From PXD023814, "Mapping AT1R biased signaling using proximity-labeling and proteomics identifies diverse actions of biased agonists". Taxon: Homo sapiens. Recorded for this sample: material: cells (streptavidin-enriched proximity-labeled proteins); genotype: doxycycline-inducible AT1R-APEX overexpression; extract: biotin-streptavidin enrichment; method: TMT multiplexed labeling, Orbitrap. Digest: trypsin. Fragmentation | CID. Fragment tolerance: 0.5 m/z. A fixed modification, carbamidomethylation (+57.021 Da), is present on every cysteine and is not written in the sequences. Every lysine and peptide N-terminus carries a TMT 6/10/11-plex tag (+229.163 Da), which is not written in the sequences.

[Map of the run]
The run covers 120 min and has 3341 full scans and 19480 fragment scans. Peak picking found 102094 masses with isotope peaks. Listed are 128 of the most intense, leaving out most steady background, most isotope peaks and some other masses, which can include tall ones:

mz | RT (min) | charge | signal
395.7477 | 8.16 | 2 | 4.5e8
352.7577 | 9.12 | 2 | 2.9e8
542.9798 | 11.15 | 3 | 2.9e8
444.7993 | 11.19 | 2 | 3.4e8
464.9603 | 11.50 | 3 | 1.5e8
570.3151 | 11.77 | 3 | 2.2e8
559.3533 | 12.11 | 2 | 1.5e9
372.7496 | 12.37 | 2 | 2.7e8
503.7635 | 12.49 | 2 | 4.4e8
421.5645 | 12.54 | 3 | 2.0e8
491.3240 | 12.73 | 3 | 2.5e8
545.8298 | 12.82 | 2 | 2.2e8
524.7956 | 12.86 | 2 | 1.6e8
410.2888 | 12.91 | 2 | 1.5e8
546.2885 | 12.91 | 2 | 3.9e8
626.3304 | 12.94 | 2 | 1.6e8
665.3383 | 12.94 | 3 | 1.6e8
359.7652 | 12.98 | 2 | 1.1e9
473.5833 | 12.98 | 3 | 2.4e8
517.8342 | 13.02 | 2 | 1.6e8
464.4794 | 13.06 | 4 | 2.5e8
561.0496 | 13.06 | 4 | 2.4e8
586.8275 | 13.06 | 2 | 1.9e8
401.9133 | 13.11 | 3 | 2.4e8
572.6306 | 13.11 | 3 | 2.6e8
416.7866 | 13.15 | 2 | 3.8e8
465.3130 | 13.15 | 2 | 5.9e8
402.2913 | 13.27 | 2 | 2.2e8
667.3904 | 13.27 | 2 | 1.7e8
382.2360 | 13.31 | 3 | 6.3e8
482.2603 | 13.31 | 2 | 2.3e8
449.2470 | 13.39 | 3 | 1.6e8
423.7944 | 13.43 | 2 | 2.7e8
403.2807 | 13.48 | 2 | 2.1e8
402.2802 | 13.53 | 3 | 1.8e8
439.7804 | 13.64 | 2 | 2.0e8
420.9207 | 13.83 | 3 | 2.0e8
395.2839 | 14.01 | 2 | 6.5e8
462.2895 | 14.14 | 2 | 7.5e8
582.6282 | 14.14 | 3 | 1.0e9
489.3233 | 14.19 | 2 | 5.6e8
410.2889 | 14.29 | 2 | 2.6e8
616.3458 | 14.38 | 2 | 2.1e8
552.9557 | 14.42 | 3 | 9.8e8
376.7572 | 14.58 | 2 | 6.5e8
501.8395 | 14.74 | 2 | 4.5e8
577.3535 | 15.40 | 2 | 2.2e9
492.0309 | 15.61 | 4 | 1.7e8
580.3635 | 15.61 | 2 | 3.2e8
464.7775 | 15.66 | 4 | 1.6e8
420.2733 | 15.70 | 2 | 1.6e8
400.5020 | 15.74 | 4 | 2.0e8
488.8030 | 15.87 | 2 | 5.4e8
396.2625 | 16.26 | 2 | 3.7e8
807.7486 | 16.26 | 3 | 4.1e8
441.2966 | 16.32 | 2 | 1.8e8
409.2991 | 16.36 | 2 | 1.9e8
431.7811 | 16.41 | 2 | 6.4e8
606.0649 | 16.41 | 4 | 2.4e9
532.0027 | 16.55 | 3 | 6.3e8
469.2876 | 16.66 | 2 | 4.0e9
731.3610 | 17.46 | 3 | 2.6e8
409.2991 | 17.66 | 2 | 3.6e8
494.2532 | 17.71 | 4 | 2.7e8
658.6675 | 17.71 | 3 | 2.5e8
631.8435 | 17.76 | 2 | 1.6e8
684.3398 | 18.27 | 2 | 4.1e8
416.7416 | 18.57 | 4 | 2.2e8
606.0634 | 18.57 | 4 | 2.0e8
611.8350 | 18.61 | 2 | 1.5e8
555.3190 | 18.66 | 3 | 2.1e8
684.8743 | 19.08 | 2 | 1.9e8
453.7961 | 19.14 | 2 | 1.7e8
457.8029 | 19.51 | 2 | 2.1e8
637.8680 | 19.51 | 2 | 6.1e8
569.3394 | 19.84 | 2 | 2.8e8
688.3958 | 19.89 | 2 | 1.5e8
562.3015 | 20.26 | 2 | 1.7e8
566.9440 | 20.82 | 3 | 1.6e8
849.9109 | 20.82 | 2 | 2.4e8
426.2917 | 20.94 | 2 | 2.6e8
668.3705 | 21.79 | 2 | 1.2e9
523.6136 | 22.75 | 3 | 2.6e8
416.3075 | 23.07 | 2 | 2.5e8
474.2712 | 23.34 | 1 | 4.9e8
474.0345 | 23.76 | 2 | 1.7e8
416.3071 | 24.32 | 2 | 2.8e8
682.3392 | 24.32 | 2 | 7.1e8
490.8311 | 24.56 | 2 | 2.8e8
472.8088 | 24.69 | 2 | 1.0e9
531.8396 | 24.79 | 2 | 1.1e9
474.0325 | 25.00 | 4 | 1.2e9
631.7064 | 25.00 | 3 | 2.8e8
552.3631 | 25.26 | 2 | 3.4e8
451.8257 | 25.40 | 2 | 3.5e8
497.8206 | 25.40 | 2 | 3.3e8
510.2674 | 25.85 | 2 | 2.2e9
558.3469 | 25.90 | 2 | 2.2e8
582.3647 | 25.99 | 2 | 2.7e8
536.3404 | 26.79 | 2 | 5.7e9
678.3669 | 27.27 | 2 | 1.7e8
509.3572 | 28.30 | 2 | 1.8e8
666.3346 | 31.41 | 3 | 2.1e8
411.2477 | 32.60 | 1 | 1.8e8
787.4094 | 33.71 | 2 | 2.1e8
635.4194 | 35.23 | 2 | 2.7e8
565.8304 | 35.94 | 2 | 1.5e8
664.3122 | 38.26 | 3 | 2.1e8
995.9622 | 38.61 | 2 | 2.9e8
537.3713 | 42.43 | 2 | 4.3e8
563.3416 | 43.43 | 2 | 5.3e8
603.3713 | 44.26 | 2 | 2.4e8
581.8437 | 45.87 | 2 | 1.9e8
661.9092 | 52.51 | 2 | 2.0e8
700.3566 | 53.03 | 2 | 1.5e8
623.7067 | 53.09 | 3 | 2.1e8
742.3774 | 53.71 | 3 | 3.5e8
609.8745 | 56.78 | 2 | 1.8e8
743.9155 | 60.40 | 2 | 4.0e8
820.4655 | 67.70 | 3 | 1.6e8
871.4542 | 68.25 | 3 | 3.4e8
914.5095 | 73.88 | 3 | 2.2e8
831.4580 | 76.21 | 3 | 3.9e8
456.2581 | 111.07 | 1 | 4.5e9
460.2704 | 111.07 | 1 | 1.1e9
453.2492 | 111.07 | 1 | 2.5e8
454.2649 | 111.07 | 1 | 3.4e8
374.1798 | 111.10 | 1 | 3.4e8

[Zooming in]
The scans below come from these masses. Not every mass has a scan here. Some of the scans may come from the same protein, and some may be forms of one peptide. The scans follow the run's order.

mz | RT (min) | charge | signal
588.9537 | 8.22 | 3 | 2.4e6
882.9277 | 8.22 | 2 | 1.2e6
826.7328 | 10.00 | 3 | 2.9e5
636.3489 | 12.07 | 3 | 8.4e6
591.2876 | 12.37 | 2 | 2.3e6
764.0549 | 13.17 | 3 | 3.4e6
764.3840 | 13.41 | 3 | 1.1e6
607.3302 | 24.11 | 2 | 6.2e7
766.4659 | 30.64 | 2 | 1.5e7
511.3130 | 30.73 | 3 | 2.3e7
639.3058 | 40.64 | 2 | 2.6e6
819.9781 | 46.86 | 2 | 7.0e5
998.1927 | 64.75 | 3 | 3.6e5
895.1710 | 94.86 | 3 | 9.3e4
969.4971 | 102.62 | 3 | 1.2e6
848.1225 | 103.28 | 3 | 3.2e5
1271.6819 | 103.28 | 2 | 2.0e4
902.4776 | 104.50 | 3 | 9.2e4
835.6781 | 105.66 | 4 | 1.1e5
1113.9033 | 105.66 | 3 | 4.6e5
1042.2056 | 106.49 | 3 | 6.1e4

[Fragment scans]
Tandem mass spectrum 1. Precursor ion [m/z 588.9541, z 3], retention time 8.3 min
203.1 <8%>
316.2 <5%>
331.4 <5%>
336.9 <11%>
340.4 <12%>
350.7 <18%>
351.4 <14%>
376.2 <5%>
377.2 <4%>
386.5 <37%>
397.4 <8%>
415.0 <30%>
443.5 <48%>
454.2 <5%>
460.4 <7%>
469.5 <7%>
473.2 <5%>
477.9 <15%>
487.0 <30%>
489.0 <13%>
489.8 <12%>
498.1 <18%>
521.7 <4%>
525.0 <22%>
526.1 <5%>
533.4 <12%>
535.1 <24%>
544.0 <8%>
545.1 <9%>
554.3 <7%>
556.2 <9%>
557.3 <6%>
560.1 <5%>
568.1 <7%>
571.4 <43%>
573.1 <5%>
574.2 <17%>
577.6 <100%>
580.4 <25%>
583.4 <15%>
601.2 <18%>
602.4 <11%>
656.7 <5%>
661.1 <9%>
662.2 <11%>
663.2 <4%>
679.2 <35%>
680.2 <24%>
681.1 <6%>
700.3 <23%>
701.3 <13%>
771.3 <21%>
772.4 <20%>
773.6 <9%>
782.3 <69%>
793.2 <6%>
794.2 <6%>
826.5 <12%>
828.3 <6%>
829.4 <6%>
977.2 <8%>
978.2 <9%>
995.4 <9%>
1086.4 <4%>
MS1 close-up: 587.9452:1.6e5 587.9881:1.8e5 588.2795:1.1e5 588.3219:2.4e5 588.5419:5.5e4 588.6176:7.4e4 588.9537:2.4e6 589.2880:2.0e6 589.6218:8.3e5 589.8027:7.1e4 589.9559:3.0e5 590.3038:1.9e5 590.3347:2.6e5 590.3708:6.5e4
Peaks accounted for:
y2: 203.1
b5 2+: 350.7
y8 2+: 397.4
b8 2+: 443.5
y4: 454.2
b9 2+: 487.0
y11 2+: 498.1
y12 2+: 533.4
b4: 601.2
y7-H2O: 661.1
y7-NH3: 662.2
y7-NH3 13C: 663.2
y7: 679.2
b5: 700.3
b5 13C: 701.3
b6: 771.3
b15 2+: 782.3
y8: 793.2
b7: 828.3
b10: 1086.4
Sequence: GAQDVAGGSNPGAHNPS, 99%
Protein: Insulin receptor substrate 4 (IRS4, O14654)

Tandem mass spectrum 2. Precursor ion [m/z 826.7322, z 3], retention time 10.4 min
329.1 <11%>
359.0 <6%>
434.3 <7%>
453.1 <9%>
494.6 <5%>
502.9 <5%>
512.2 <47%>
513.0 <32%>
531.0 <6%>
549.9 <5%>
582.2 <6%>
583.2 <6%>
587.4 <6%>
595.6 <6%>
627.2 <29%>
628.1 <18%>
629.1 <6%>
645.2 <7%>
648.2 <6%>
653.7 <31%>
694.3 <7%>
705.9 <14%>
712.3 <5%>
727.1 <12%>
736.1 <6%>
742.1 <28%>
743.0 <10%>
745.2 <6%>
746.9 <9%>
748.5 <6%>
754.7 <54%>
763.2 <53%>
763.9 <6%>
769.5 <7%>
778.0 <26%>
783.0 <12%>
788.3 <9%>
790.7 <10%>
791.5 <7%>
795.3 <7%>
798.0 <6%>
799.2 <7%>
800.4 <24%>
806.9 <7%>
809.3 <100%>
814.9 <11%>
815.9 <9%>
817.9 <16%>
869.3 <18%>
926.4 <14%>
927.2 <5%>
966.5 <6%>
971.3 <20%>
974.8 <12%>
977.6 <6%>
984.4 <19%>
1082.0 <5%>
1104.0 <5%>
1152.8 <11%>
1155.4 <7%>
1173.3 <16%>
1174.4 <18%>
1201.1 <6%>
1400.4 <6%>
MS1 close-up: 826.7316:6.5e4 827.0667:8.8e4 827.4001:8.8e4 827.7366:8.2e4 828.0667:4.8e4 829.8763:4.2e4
Peaks accounted for:
b1: 329.1
b6 2+: 453.1
y4: 512.2
b3: 582.2
y5: 627.2
b9 2+: 653.7
y6: 742.1
y6 13C: 743.0
b11 2+: 754.7
b13 2+: 869.3
b14 2+: 926.4
y8: 971.3
b15-H2O 2+: 974.8
b15 2+: 984.4
b18 2+: 1152.8
y10-H2O: 1155.4
y10: 1173.3
y12-NH3: 1400.4
Sequence: VPRPPEREDSDNDDDTHVR, 99%
Protein: Insulin receptor substrate 4 (IRS4, O14654)

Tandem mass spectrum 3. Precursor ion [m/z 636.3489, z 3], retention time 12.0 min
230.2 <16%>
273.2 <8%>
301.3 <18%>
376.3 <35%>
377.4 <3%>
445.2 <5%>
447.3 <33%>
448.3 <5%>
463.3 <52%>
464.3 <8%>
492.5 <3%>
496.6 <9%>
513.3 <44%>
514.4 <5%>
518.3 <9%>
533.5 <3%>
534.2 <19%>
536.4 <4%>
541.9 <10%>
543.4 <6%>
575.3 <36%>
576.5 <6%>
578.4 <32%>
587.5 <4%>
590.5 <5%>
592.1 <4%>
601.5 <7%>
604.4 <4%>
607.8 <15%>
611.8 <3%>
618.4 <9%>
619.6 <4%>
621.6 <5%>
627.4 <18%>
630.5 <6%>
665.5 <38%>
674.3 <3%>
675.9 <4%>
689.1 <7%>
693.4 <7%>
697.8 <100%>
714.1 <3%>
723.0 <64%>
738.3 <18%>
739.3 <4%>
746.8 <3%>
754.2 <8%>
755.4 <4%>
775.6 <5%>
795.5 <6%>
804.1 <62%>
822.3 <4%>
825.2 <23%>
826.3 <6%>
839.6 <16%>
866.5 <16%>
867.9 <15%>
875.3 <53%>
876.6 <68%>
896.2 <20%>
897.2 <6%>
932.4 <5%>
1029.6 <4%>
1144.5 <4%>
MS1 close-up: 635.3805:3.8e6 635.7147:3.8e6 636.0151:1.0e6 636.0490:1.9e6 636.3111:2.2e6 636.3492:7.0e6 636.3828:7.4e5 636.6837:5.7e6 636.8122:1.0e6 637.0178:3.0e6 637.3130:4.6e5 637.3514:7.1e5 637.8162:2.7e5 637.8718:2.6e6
Peaks accounted for:
a1: 273.2
b1: 301.3
y1: 376.3
y1 13C: 377.4
y2-H2O: 445.2
y2: 463.3
y2 13C: 464.3
b3: 513.3
b3 13C: 514.4
b6 2+: 543.4
y3: 578.4
y6 2+: 590.5
b7 2+: 607.8
b8 2+: 665.5
y4: 693.4
y8 2+: 697.8
b9 2+: 723.0
y9 2+: 755.4
y10 2+: 804.1
Sequence: APDTNKEDDSK, 99%
Protein: Insulin receptor substrate 4 (IRS4, O14654)

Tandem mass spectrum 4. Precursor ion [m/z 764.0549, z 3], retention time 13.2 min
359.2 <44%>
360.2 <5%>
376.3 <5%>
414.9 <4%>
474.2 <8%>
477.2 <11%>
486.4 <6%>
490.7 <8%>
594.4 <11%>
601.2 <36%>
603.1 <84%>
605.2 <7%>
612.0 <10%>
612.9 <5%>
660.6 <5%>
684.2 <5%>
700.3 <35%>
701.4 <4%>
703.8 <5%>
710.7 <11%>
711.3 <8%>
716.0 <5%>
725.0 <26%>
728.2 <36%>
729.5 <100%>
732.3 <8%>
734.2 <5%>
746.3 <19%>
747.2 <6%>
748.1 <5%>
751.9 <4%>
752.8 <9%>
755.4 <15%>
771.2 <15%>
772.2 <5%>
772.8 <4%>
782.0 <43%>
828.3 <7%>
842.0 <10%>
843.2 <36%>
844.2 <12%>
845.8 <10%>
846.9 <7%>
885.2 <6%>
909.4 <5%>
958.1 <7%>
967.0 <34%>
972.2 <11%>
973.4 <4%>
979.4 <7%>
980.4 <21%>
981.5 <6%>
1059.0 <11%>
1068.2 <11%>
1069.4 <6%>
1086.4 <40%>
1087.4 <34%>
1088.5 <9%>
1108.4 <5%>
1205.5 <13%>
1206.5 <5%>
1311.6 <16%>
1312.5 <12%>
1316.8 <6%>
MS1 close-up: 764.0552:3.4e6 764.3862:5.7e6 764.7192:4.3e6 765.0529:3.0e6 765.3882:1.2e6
Relative to scan 1, this peptide measures about 525.30 Da heavier. The peaks in common include scan 1's b4, b5, b6, b7, b10 and b15 2+. Shifted by that mass: that scan's y2 to 728.2 (y7 here), y4 to 979.4 (y9 here).
Peaks accounted for:
y3: 359.2
y3 13C: 360.2
b4: 601.2
y12 2+: 603.1
b12-H2O 2+: 612.0
b5: 700.3
b5 13C: 701.4
y7-NH3: 711.3
b14 2+: 725.0
y7: 728.2
b6: 771.2
b6 13C: 772.2
b15-H2O 2+: 772.8
b15 2+: 782.0
b7: 828.3
y18 2+: 845.8
b8: 885.2
b18 2+: 909.4
y20 2+: 967.0
b9: 972.2
y9: 979.4
b21 2+: 1059.0
b10: 1086.4
b10 13C: 1087.4
b13: 1311.6
b13 13C: 1312.5
Sequence: GAQDVAGGSNPGAHNPSANLAR, 99%
Protein: Insulin receptor substrate 4 (IRS4, O14654)

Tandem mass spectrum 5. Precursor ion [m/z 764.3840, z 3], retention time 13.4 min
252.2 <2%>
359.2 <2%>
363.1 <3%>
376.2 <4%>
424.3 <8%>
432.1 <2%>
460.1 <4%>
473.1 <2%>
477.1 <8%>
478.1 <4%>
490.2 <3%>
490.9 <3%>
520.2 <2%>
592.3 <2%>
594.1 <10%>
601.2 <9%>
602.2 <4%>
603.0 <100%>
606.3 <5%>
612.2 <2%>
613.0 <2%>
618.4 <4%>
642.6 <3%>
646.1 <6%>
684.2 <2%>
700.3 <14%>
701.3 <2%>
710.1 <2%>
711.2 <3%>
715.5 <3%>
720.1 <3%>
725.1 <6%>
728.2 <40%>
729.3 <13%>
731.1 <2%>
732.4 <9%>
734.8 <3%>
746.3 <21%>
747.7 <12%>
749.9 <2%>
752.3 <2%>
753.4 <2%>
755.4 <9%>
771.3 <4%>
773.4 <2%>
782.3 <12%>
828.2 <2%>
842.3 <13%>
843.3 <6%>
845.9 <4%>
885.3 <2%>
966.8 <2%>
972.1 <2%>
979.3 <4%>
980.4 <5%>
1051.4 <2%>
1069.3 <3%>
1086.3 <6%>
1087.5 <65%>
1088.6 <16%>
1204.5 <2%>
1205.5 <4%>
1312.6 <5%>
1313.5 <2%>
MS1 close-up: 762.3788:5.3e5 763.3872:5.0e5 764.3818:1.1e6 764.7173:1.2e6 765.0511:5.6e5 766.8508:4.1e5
Against scan 4, the neutral mass is about 0.99 Da heavier. Shared peaks include scan 4's b5, b6, b7, b15 2+, y3, y7, y12 2+ and y18 2+.
Peaks accounted for:
y3: 359.2
y4: 473.1
y9 2+: 490.2
y12-H2O 2+ or y12-NH3 2+: 594.1
b4: 601.2
b4 13C: 602.2
y12 2+: 603.0
b5: 700.3
b5 13C: 701.3
y7-NH3: 711.2
y7: 728.2
y7 13C: 729.3
y15 2+: 732.4
b6-H2O: 753.4
b6: 771.3
b15 2+: 782.3
b7: 828.2
y8: 842.3
y8 13C: 843.3
y18 2+: 845.9
b10: 1087.5
b10 13C: 1088.6
y12: 1204.5
b13: 1312.6
b13 13C: 1313.5
Sequence: GAQDVAGGSN(deam)PGAHNPSANLAR, 70%; GAQDVAGGSNPGAHN(deam)PSANLAR, 20%
Positional isomers that this scan does not fully resolve.
Protein: Insulin receptor substrate 4 (IRS4, O14654)

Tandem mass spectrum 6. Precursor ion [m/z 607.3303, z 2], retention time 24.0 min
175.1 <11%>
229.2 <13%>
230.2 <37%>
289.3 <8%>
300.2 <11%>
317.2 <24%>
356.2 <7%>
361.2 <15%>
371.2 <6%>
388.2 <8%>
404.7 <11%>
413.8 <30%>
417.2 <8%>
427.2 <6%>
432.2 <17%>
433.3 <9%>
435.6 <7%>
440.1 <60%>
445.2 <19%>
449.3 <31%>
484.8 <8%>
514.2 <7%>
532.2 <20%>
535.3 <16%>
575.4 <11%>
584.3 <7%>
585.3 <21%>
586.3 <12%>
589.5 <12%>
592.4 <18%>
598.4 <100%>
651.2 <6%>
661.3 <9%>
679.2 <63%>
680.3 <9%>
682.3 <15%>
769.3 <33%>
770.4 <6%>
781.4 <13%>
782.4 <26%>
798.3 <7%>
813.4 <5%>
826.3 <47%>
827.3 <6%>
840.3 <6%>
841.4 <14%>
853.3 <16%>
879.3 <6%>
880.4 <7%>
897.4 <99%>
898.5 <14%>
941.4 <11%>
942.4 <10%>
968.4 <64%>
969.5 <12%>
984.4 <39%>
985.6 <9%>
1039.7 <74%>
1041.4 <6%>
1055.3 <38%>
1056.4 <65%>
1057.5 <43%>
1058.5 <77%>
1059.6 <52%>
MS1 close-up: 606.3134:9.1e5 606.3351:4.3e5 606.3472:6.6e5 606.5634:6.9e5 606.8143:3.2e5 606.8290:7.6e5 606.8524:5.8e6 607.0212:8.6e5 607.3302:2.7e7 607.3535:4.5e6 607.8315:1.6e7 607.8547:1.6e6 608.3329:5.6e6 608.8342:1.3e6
Peaks accounted for:
y1: 175.1
a1: 289.3
y3-NH3: 300.2
y3 or b1: 317.2
y4-NH3: 371.2
y4: 388.2
a2: 417.2
b2-H2O: 427.2
b2: 445.2
y8 2+: 449.3
b3-H2O: 514.2
b3: 532.2
y5: 535.3
prec-H2O 2+: 598.4
a4: 651.2
b4-H2O: 661.3
b4: 679.2
b4 13C: 680.3
y6: 682.3
y7: 769.3
y7 13C: 770.4
a5: 798.3
b5: 826.3
b5 13C: 827.3
y8: 897.4
y8 13C: 898.5
b7: 968.4
b7 13C: 969.5
Sequence: SQSFFAAAR, 99%
Protein: Insulin receptor substrate 4 (IRS4, O14654)

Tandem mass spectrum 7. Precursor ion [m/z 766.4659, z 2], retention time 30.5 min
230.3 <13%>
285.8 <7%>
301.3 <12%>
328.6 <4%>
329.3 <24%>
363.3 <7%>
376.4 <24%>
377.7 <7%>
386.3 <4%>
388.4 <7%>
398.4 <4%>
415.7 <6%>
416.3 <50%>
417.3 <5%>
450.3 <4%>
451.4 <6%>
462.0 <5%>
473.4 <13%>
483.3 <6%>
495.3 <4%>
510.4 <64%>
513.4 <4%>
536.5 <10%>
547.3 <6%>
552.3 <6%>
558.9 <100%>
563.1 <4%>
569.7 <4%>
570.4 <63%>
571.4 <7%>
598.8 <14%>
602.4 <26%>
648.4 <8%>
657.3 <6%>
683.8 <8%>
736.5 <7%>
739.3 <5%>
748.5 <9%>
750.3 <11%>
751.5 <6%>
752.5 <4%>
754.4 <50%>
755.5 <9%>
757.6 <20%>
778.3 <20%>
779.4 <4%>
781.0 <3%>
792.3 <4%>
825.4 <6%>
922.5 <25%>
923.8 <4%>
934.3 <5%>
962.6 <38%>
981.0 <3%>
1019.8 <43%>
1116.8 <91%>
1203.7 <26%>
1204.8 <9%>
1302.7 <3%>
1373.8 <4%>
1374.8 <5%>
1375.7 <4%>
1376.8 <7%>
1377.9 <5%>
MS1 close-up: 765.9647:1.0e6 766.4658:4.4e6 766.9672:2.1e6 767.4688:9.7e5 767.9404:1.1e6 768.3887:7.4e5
Peaks accounted for:
a1: 301.3
b1: 329.3
y1: 376.4
a2: 388.4
b2-H2O: 398.4
b2: 416.3
b2 13C: 417.3
y7 2+: 462.0
y2: 473.4
b3-H2O: 495.3
y8 2+: 510.4
b3: 513.4
y3-H2O: 552.3
y9 2+: 558.9
y3: 570.4
y3 13C: 571.4
y10 2+: 602.4
y4: 657.3
y5-H2O: 736.5
y5: 754.4
y5 13C: 755.5
prec-H2O 2+: 757.6
b6: 778.3
b6 13C: 779.4
y6: 825.4
y7: 922.5
b8: 962.6
y8: 1019.8
y9: 1116.8
y10: 1203.7
y10 13C: 1204.8
Sequence: VSPPPAPSPPK, 99%
Protein: Insulin receptor substrate 4 (IRS4, O14654)

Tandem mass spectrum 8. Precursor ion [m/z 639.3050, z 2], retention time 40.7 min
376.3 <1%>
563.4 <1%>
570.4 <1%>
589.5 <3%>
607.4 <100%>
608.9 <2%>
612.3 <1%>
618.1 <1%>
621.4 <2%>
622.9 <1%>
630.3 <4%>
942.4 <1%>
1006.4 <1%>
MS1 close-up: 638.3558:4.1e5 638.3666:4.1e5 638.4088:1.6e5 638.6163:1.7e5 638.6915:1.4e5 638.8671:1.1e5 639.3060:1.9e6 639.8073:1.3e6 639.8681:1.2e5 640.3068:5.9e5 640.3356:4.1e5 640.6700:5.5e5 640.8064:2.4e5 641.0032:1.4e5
Peaks accounted for:
prec-H2O 2+: 630.3
b6: 1006.4
Sequence: GYMMM(ox)FPR, 25%; GYMM(ox)MFPR, 20%; GYM(ox)MMFPR, 15%
Positional isomers that this scan does not fully resolve.
Protein: Insulin receptor substrate 4 (IRS4, O14654), if the peptide is right

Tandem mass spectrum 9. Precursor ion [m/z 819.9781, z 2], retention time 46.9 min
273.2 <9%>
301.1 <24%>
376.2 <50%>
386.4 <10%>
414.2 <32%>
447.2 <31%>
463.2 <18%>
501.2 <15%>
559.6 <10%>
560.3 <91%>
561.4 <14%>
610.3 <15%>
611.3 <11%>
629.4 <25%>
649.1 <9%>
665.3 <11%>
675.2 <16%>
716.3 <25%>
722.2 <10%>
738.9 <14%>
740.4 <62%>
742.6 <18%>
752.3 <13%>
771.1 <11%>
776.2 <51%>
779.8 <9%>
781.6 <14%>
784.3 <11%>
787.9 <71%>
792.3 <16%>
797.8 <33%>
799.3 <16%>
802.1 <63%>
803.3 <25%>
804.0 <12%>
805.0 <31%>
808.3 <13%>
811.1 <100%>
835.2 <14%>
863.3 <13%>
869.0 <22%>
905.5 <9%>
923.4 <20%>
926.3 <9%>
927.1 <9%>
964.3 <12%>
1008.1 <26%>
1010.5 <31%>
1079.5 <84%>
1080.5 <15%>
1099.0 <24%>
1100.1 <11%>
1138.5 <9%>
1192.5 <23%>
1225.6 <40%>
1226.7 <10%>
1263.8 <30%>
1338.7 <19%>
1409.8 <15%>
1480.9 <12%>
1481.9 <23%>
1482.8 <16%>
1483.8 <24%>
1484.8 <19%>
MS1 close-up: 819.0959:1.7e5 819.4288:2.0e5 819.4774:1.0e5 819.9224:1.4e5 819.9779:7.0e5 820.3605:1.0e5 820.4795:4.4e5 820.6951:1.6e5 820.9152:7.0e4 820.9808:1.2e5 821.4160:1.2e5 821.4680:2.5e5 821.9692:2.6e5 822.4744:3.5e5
Peaks accounted for:
a1: 273.2
b1: 301.1
y1: 376.2
b2: 414.2
y2: 447.2
b3: 501.2
y3: 560.3
y3 13C: 561.4
b4: 629.4
y4: 675.2
b5: 716.3
prec-H2O 2+: 811.1
b6: 863.3
y6: 923.4
b7: 964.3
y7: 1010.5
b8: 1079.5
b8 13C: 1080.5
y8: 1138.5
b9: 1192.5
y9: 1225.6
y9 13C: 1226.7
b10: 1263.8
y10: 1338.7
Sequence: AISQSFTDIAK, 99%
Protein: Phospholipid phosphatase 3 (PLPP3, O14495)

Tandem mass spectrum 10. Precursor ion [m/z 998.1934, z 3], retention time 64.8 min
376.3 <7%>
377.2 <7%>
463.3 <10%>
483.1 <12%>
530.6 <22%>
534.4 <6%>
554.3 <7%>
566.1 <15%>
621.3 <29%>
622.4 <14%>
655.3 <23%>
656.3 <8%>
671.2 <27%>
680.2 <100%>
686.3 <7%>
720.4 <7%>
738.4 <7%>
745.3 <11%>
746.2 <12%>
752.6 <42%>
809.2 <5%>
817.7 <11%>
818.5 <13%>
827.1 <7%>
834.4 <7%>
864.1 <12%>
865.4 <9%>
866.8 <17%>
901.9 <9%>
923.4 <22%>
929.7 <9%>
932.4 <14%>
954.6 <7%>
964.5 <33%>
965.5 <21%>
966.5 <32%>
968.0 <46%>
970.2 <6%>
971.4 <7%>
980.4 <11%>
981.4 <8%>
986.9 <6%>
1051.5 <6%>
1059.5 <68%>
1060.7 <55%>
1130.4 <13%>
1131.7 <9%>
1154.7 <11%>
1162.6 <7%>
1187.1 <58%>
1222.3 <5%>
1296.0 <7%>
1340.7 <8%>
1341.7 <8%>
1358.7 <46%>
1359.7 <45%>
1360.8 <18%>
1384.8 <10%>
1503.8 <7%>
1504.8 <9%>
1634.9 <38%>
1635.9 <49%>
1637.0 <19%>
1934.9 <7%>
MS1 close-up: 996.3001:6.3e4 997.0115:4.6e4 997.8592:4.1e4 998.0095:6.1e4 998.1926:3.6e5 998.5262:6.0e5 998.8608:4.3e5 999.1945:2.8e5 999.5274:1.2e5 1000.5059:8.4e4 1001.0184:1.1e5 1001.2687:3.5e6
Peaks accounted for:
y1: 376.3
y2: 463.3
y8 2+: 530.6
y3: 534.4
b4: 554.3
y9 2+: 566.1
y4: 621.3
y4 13C: 622.4
b5: 655.3
b5 13C: 656.3
b12 2+: 671.2
y11 2+: 680.2
y5: 720.4
y12 2+: 745.3
b13 2+: 752.6
b14 2+ or y13-H2O 2+: 817.7
y13 2+: 827.1
y6: 834.4
b7: 865.4
b15 2+: 866.8
b16-H2O 2+ or b16-NH3 2+: 923.4
b16 2+: 932.4
b8: 964.5
b8 13C: 965.5
b17 2+: 968.0
y16 2+: 971.4
y8: 1059.5
y8 13C: 1060.7
y11: 1358.7
y11 13C: 1359.7
b13: 1503.8
b14: 1634.9
Sequence: PGVATPLVSSSDYMPMAPQNVSASK, 99%
Protein: Insulin receptor substrate 4 (IRS4, O14654)

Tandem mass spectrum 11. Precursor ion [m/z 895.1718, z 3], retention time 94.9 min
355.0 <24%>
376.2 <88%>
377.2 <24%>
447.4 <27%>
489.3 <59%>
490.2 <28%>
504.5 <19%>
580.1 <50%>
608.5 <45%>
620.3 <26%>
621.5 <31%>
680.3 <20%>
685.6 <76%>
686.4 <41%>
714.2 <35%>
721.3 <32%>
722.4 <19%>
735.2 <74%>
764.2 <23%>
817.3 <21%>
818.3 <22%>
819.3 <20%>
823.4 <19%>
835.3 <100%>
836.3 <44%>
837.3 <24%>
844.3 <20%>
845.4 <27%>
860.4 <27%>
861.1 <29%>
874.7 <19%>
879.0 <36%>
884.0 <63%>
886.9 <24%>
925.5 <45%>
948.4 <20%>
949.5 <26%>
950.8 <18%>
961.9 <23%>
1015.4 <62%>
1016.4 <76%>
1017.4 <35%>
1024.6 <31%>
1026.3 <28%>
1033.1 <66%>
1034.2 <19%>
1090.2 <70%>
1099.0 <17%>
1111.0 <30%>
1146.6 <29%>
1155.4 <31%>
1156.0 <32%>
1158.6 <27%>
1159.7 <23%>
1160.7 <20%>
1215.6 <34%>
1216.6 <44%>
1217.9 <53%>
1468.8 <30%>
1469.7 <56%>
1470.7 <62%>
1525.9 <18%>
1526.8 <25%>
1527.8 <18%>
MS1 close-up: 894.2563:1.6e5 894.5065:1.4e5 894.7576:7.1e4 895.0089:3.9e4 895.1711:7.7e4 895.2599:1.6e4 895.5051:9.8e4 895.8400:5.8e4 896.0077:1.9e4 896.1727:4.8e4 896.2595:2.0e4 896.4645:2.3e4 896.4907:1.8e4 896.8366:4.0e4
Peaks accounted for:
y1: 376.2
y1 13C: 377.2
y2: 489.3
y3: 620.3
b11 2+: 685.6
y4: 721.3
b12 2+: 735.2
y5-H2O: 817.3
y5-NH3: 818.3
y5: 835.3
y5 13C: 836.3
b6: 844.3
b16 2+: 925.5
y6: 948.4
b8: 1015.4
y8: 1158.6
y8 13C: 1159.7
y9: 1215.6
Sequence: MLGEALGNPQEVGPLLNTMIK, 99%
Protein: Hypoxia-inducible factor 1-alpha inhibitor (HIF1AN, Q9NWT6)

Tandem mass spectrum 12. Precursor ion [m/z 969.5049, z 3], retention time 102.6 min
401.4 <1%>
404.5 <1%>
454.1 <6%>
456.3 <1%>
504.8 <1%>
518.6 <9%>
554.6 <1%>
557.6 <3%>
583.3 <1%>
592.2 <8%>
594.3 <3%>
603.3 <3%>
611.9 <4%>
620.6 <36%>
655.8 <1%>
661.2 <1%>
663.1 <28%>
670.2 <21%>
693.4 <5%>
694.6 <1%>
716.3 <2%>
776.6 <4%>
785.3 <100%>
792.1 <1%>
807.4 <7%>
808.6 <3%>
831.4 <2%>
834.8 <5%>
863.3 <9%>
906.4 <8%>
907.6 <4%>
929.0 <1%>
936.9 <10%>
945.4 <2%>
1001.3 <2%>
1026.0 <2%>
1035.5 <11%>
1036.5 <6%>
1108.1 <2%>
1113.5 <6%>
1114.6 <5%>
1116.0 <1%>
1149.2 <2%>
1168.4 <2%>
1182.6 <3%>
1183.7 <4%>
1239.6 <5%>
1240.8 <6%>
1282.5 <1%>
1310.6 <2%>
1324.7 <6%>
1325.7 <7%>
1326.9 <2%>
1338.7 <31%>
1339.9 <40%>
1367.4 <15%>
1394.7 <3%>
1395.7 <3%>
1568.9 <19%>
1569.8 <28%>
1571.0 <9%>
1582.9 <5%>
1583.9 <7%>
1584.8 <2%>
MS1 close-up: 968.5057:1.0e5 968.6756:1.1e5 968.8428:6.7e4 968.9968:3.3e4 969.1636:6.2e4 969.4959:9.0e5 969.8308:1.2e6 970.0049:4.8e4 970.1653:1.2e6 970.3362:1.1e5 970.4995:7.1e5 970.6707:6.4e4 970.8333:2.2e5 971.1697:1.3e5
Peaks accounted for:
b7 2+: 518.6
b3: 594.3
y5: 603.3
b9 2+: 620.6
y12 2+: 663.1
b4: 693.4
y14 2+: 785.3
b5: 807.4
b5 13C: 808.6
y7: 831.4
y16 2+: 863.3
b6: 906.4
b6 13C: 907.6
y17 2+ or b15-H2O 2+: 936.9
b7: 1035.5
b7 13C: 1036.5
y10: 1113.5
b8: 1182.6
b9: 1239.6
y12: 1324.7
b10: 1338.7
y14: 1568.9
b12: 1582.9
Sequence: SNYVNVEFGVPFPNPANDLSDLLR, 99%
Protein: Insulin receptor substrate 4 (IRS4, O14654)

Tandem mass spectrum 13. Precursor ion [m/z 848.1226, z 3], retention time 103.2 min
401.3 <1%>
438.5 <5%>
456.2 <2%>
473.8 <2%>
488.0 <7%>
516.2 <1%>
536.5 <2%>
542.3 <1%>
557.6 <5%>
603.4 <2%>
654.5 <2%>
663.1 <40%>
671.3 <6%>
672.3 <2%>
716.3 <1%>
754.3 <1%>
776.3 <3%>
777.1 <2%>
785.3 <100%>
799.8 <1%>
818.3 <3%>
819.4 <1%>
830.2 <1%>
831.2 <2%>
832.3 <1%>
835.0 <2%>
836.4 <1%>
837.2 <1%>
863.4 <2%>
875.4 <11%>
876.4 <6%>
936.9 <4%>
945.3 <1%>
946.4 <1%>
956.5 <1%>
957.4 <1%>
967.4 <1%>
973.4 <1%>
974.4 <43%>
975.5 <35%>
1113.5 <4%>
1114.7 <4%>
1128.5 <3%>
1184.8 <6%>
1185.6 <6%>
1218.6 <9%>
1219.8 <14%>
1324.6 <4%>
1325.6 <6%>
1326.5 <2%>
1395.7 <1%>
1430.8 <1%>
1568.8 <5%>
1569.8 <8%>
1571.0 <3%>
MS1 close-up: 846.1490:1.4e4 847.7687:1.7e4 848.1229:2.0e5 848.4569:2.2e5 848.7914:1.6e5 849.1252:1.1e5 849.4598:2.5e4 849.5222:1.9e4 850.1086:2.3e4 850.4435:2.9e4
Against scan 12, this peptide measures about 364.15 Da lighter. Shared peaks include scan 12's y5, y10, y12, y12 2+, y14 and y14 2+. Shifted by that mass: scan 12's b6 to 542.3 (b3 here), b7 to 671.3 (b4 here), b8 to 818.3 (b5 here), b9 to 875.4 (b6 here), b10 to 974.4 (b7 here).
Peaks accounted for:
b3: 542.3
y5: 603.4
y12 2+: 663.1
b4: 671.3
b4 13C: 672.3
y14 2+: 785.3
b5: 818.3
b5 13C: 819.4
b6: 875.4
b6 13C: 876.4
y17 2+: 936.9
b7: 974.4
y10: 1113.5
b19 2+: 1128.5
b9: 1218.6
y12: 1324.6
y14: 1568.8
a13: 1569.8
Sequence: VNVEFGVPFPNPANDLSDLLR, 99%
Protein: Insulin receptor substrate 4 (IRS4, O14654)

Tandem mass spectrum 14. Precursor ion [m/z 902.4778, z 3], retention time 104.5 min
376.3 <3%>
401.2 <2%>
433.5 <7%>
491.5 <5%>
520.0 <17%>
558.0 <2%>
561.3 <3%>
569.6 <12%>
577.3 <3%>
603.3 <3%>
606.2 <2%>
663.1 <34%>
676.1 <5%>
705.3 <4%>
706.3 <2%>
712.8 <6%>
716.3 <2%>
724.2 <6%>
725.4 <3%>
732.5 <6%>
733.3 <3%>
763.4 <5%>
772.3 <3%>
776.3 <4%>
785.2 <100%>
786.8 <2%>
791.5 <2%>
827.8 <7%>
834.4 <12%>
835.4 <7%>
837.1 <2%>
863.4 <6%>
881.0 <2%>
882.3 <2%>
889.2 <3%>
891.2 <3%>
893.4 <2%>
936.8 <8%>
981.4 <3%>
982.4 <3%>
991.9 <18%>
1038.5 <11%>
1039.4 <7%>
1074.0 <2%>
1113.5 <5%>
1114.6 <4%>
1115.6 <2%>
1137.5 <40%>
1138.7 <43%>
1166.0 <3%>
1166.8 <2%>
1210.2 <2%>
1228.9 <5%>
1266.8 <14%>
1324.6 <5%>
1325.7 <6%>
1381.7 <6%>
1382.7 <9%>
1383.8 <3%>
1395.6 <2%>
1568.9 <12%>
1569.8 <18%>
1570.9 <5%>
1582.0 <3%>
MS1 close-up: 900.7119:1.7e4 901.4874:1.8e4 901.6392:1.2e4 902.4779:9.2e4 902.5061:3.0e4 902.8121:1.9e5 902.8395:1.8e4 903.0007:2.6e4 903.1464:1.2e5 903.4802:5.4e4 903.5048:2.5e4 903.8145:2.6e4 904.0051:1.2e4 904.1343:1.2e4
Relative to scan 13, this peptide measures about 163.07 Da heavier. Shared peaks include that scan's y5, y10, y12, y12 2+, y14, y14 2+ and y17 2+. Moved by the same mass: scan 13's b3 to 705.3 (b4 here), b5 to 981.4 (b6 here), b6 to 1038.5 (b7 here), b7 to 1137.5 (b8 here), b9 to 1381.7 (b10 here).
Peaks accounted for:
y3: 401.2
b7 2+: 520.0
b8 2+: 569.6
y5: 603.3
y12 2+: 663.1
b4: 705.3
b4 13C: 706.3
y14 2+: 785.2
b5 or y15 2+: 834.4
y17 2+: 936.8
b6: 981.4
y18-H2O 2+: 991.9
b7: 1038.5
b7 13C: 1039.4
y10: 1113.5
y10 13C: 1114.6
b8: 1137.5
y12: 1324.6
b10: 1381.7
y14: 1568.9
Sequence: YVNVEFGVPFPNPANDLSDLLR, 99%
Protein: Insulin receptor substrate 4 (IRS4, O14654)

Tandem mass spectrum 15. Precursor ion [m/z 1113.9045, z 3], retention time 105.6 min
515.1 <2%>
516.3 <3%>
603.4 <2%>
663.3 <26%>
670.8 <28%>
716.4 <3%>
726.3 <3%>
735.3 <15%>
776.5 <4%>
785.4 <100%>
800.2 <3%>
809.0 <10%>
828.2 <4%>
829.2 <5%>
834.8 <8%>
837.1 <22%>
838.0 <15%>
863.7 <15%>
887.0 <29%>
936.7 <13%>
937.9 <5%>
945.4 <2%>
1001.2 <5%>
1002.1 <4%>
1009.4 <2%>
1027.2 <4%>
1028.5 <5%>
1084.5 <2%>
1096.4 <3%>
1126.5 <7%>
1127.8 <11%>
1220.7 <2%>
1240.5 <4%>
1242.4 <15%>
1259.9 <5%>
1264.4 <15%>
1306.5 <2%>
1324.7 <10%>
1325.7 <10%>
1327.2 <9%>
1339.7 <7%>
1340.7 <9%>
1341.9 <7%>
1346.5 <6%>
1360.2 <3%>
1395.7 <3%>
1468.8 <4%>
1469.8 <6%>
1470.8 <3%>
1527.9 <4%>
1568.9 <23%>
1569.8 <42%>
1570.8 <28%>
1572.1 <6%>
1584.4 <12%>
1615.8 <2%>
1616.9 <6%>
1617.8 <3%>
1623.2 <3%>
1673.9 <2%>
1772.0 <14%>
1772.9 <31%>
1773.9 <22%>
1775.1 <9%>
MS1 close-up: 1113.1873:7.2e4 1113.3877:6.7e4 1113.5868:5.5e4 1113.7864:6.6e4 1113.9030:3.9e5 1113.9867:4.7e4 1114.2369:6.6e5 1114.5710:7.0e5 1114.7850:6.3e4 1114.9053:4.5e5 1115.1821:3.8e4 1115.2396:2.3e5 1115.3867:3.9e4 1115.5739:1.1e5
Against scan 12, the neutral mass is about 433.20 Da heavier. The peaks in common include that scan's y5, y12, y14 and y14 2+. Moved by the same mass: that scan's b4 to 1126.5 (b8 here), b5 to 1240.5 (b9 here), b6 to 1339.7 (b10 here), b7 to 1468.8 (b11 here), b8 to 1615.8 (b12 here).
Peaks accounted for:
y5: 603.4
b4: 663.3
y6: 716.4
y14 2+: 785.4
y15 2+: 834.8
b13 2+: 837.1
y17 2+: 936.7
y8: 945.4
y18 2+: 1001.2
b7-H2O: 1009.4
b8: 1126.5
b9: 1240.5
y12: 1324.7
y12 13C: 1325.7
b10: 1339.7
b23-H2O 2+: 1360.2
b11: 1468.8
y14: 1568.9
b12: 1615.8
b14: 1772.0
Sequence: QSAFSNYVNVEFGVPFPNPANDLSDLLR, 99%
Protein: Insulin receptor substrate 4 (IRS4, O14654)

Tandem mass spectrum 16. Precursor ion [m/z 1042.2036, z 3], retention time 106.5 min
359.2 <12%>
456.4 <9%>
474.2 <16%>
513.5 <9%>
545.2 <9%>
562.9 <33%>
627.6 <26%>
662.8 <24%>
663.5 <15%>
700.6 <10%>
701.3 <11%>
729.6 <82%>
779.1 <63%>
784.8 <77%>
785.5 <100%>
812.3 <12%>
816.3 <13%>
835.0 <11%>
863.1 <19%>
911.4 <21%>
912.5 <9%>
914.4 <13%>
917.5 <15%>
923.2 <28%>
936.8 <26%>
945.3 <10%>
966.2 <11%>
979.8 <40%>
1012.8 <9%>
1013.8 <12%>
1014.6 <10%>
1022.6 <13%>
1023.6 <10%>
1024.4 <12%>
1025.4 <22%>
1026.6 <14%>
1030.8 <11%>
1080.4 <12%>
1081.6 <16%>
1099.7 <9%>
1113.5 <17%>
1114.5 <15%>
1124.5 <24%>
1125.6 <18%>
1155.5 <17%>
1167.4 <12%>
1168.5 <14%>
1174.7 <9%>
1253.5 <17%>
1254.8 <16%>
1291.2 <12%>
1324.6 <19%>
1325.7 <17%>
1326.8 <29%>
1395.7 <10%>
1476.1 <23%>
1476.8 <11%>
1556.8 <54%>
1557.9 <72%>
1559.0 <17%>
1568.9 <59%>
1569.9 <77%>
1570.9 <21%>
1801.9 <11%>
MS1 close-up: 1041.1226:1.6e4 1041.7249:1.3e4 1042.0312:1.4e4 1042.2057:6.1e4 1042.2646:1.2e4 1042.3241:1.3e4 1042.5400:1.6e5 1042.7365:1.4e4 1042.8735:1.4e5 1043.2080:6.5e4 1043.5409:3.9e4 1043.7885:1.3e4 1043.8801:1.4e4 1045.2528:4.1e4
Compared with scan 15, this peptide measures about 215.10 Da lighter. The peaks in common include that scan's y8, y12, y14 and y17 2+. Moved by the same mass, divided by the ion's charge: scan 15's b8 to 911.4 (b6 here), b9 to 1025.4 (b7 here), b10 to 1124.5 (b8 here), b11 to 1253.5 (b9 here), b13 2+ to 729.6 (b11 2+ here).
Peaks accounted for:
b6 2+: 456.4
b8 2+: 562.9
y12 2+: 662.8
b11 2+: 729.6
b12 2+: 779.1
y14 2+: 784.8
b5: 812.3
y16 2+: 863.1
b6: 911.4
b6 13C: 912.5
y17 2+: 936.8
y8: 945.3
b7: 1025.4
b18-H2O 2+: 1081.6
y10: 1113.5
y10 13C: 1114.5
b8: 1124.5
b8 13C: 1125.6
b9: 1253.5
y12: 1324.6
y12 13C: 1325.7
b25 2+: 1476.1
b12: 1556.8
y14: 1568.9
Sequence: AFSNYVNVEFGVPFPNPANDLSDLLR, 90%
Protein: Insulin receptor substrate 4 (IRS4, O14654)

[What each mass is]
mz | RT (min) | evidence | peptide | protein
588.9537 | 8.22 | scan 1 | GAQDVAGGSNPGAHNPS | IRS4
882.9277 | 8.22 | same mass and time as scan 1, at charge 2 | GAQDVAGGSNPGAHNPS | IRS4
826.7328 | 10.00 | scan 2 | VPRPPEREDSDNDDDTHVR | IRS4
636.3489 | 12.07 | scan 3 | APDTNKEDDSK | IRS4
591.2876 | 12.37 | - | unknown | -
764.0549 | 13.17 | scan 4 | GAQDVAGGSNPGAHNPSANLAR | IRS4
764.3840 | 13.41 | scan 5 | GAQDVAGGSN(deam)PGAHNPSANLAR (site uncertain) | IRS4
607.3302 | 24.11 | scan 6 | SQSFFAAAR | IRS4
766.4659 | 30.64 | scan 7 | VSPPPAPSPPK | IRS4
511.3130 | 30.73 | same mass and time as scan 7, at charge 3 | VSPPPAPSPPK | IRS4
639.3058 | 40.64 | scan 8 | GYMMM(ox)FPR (only a guess) | IRS4, if the peptide is right
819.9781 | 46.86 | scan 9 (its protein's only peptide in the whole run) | AISQSFTDIAK | PLPP3 (rests on one peptide)
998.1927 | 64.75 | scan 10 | PGVATPLVSSSDYMPMAPQNVSASK | IRS4
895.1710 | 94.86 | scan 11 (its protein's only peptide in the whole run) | MLGEALGNPQEVGPLLNTMIK | HIF1AN (rests on one peptide)
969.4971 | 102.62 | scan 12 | SNYVNVEFGVPFPNPANDLSDLLR | IRS4
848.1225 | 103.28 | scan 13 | VNVEFGVPFPNPANDLSDLLR | IRS4
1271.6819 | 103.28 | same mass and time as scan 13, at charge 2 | VNVEFGVPFPNPANDLSDLLR | IRS4
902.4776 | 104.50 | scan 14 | YVNVEFGVPFPNPANDLSDLLR | IRS4
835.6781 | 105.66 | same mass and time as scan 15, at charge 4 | QSAFSNYVNVEFGVPFPNPANDLSDLLR | IRS4
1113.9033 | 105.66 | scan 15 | QSAFSNYVNVEFGVPFPNPANDLSDLLR | IRS4
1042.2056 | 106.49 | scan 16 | AFSNYVNVEFGVPFPNPANDLSDLLR | IRS4

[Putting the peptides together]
- Scans 1, 2, 3, 4, 5, 6, 7, 10, 12, 13, 14, 15 and 16: 12 peptides of Insulin receptor substrate 4 (IRS4, O14654). These scans cover residues 705-729, 750-771, 953-980, 1089-1097, 1177-1198 and 1222-1240 of its 1257 residues. Scan 8 may belong here too.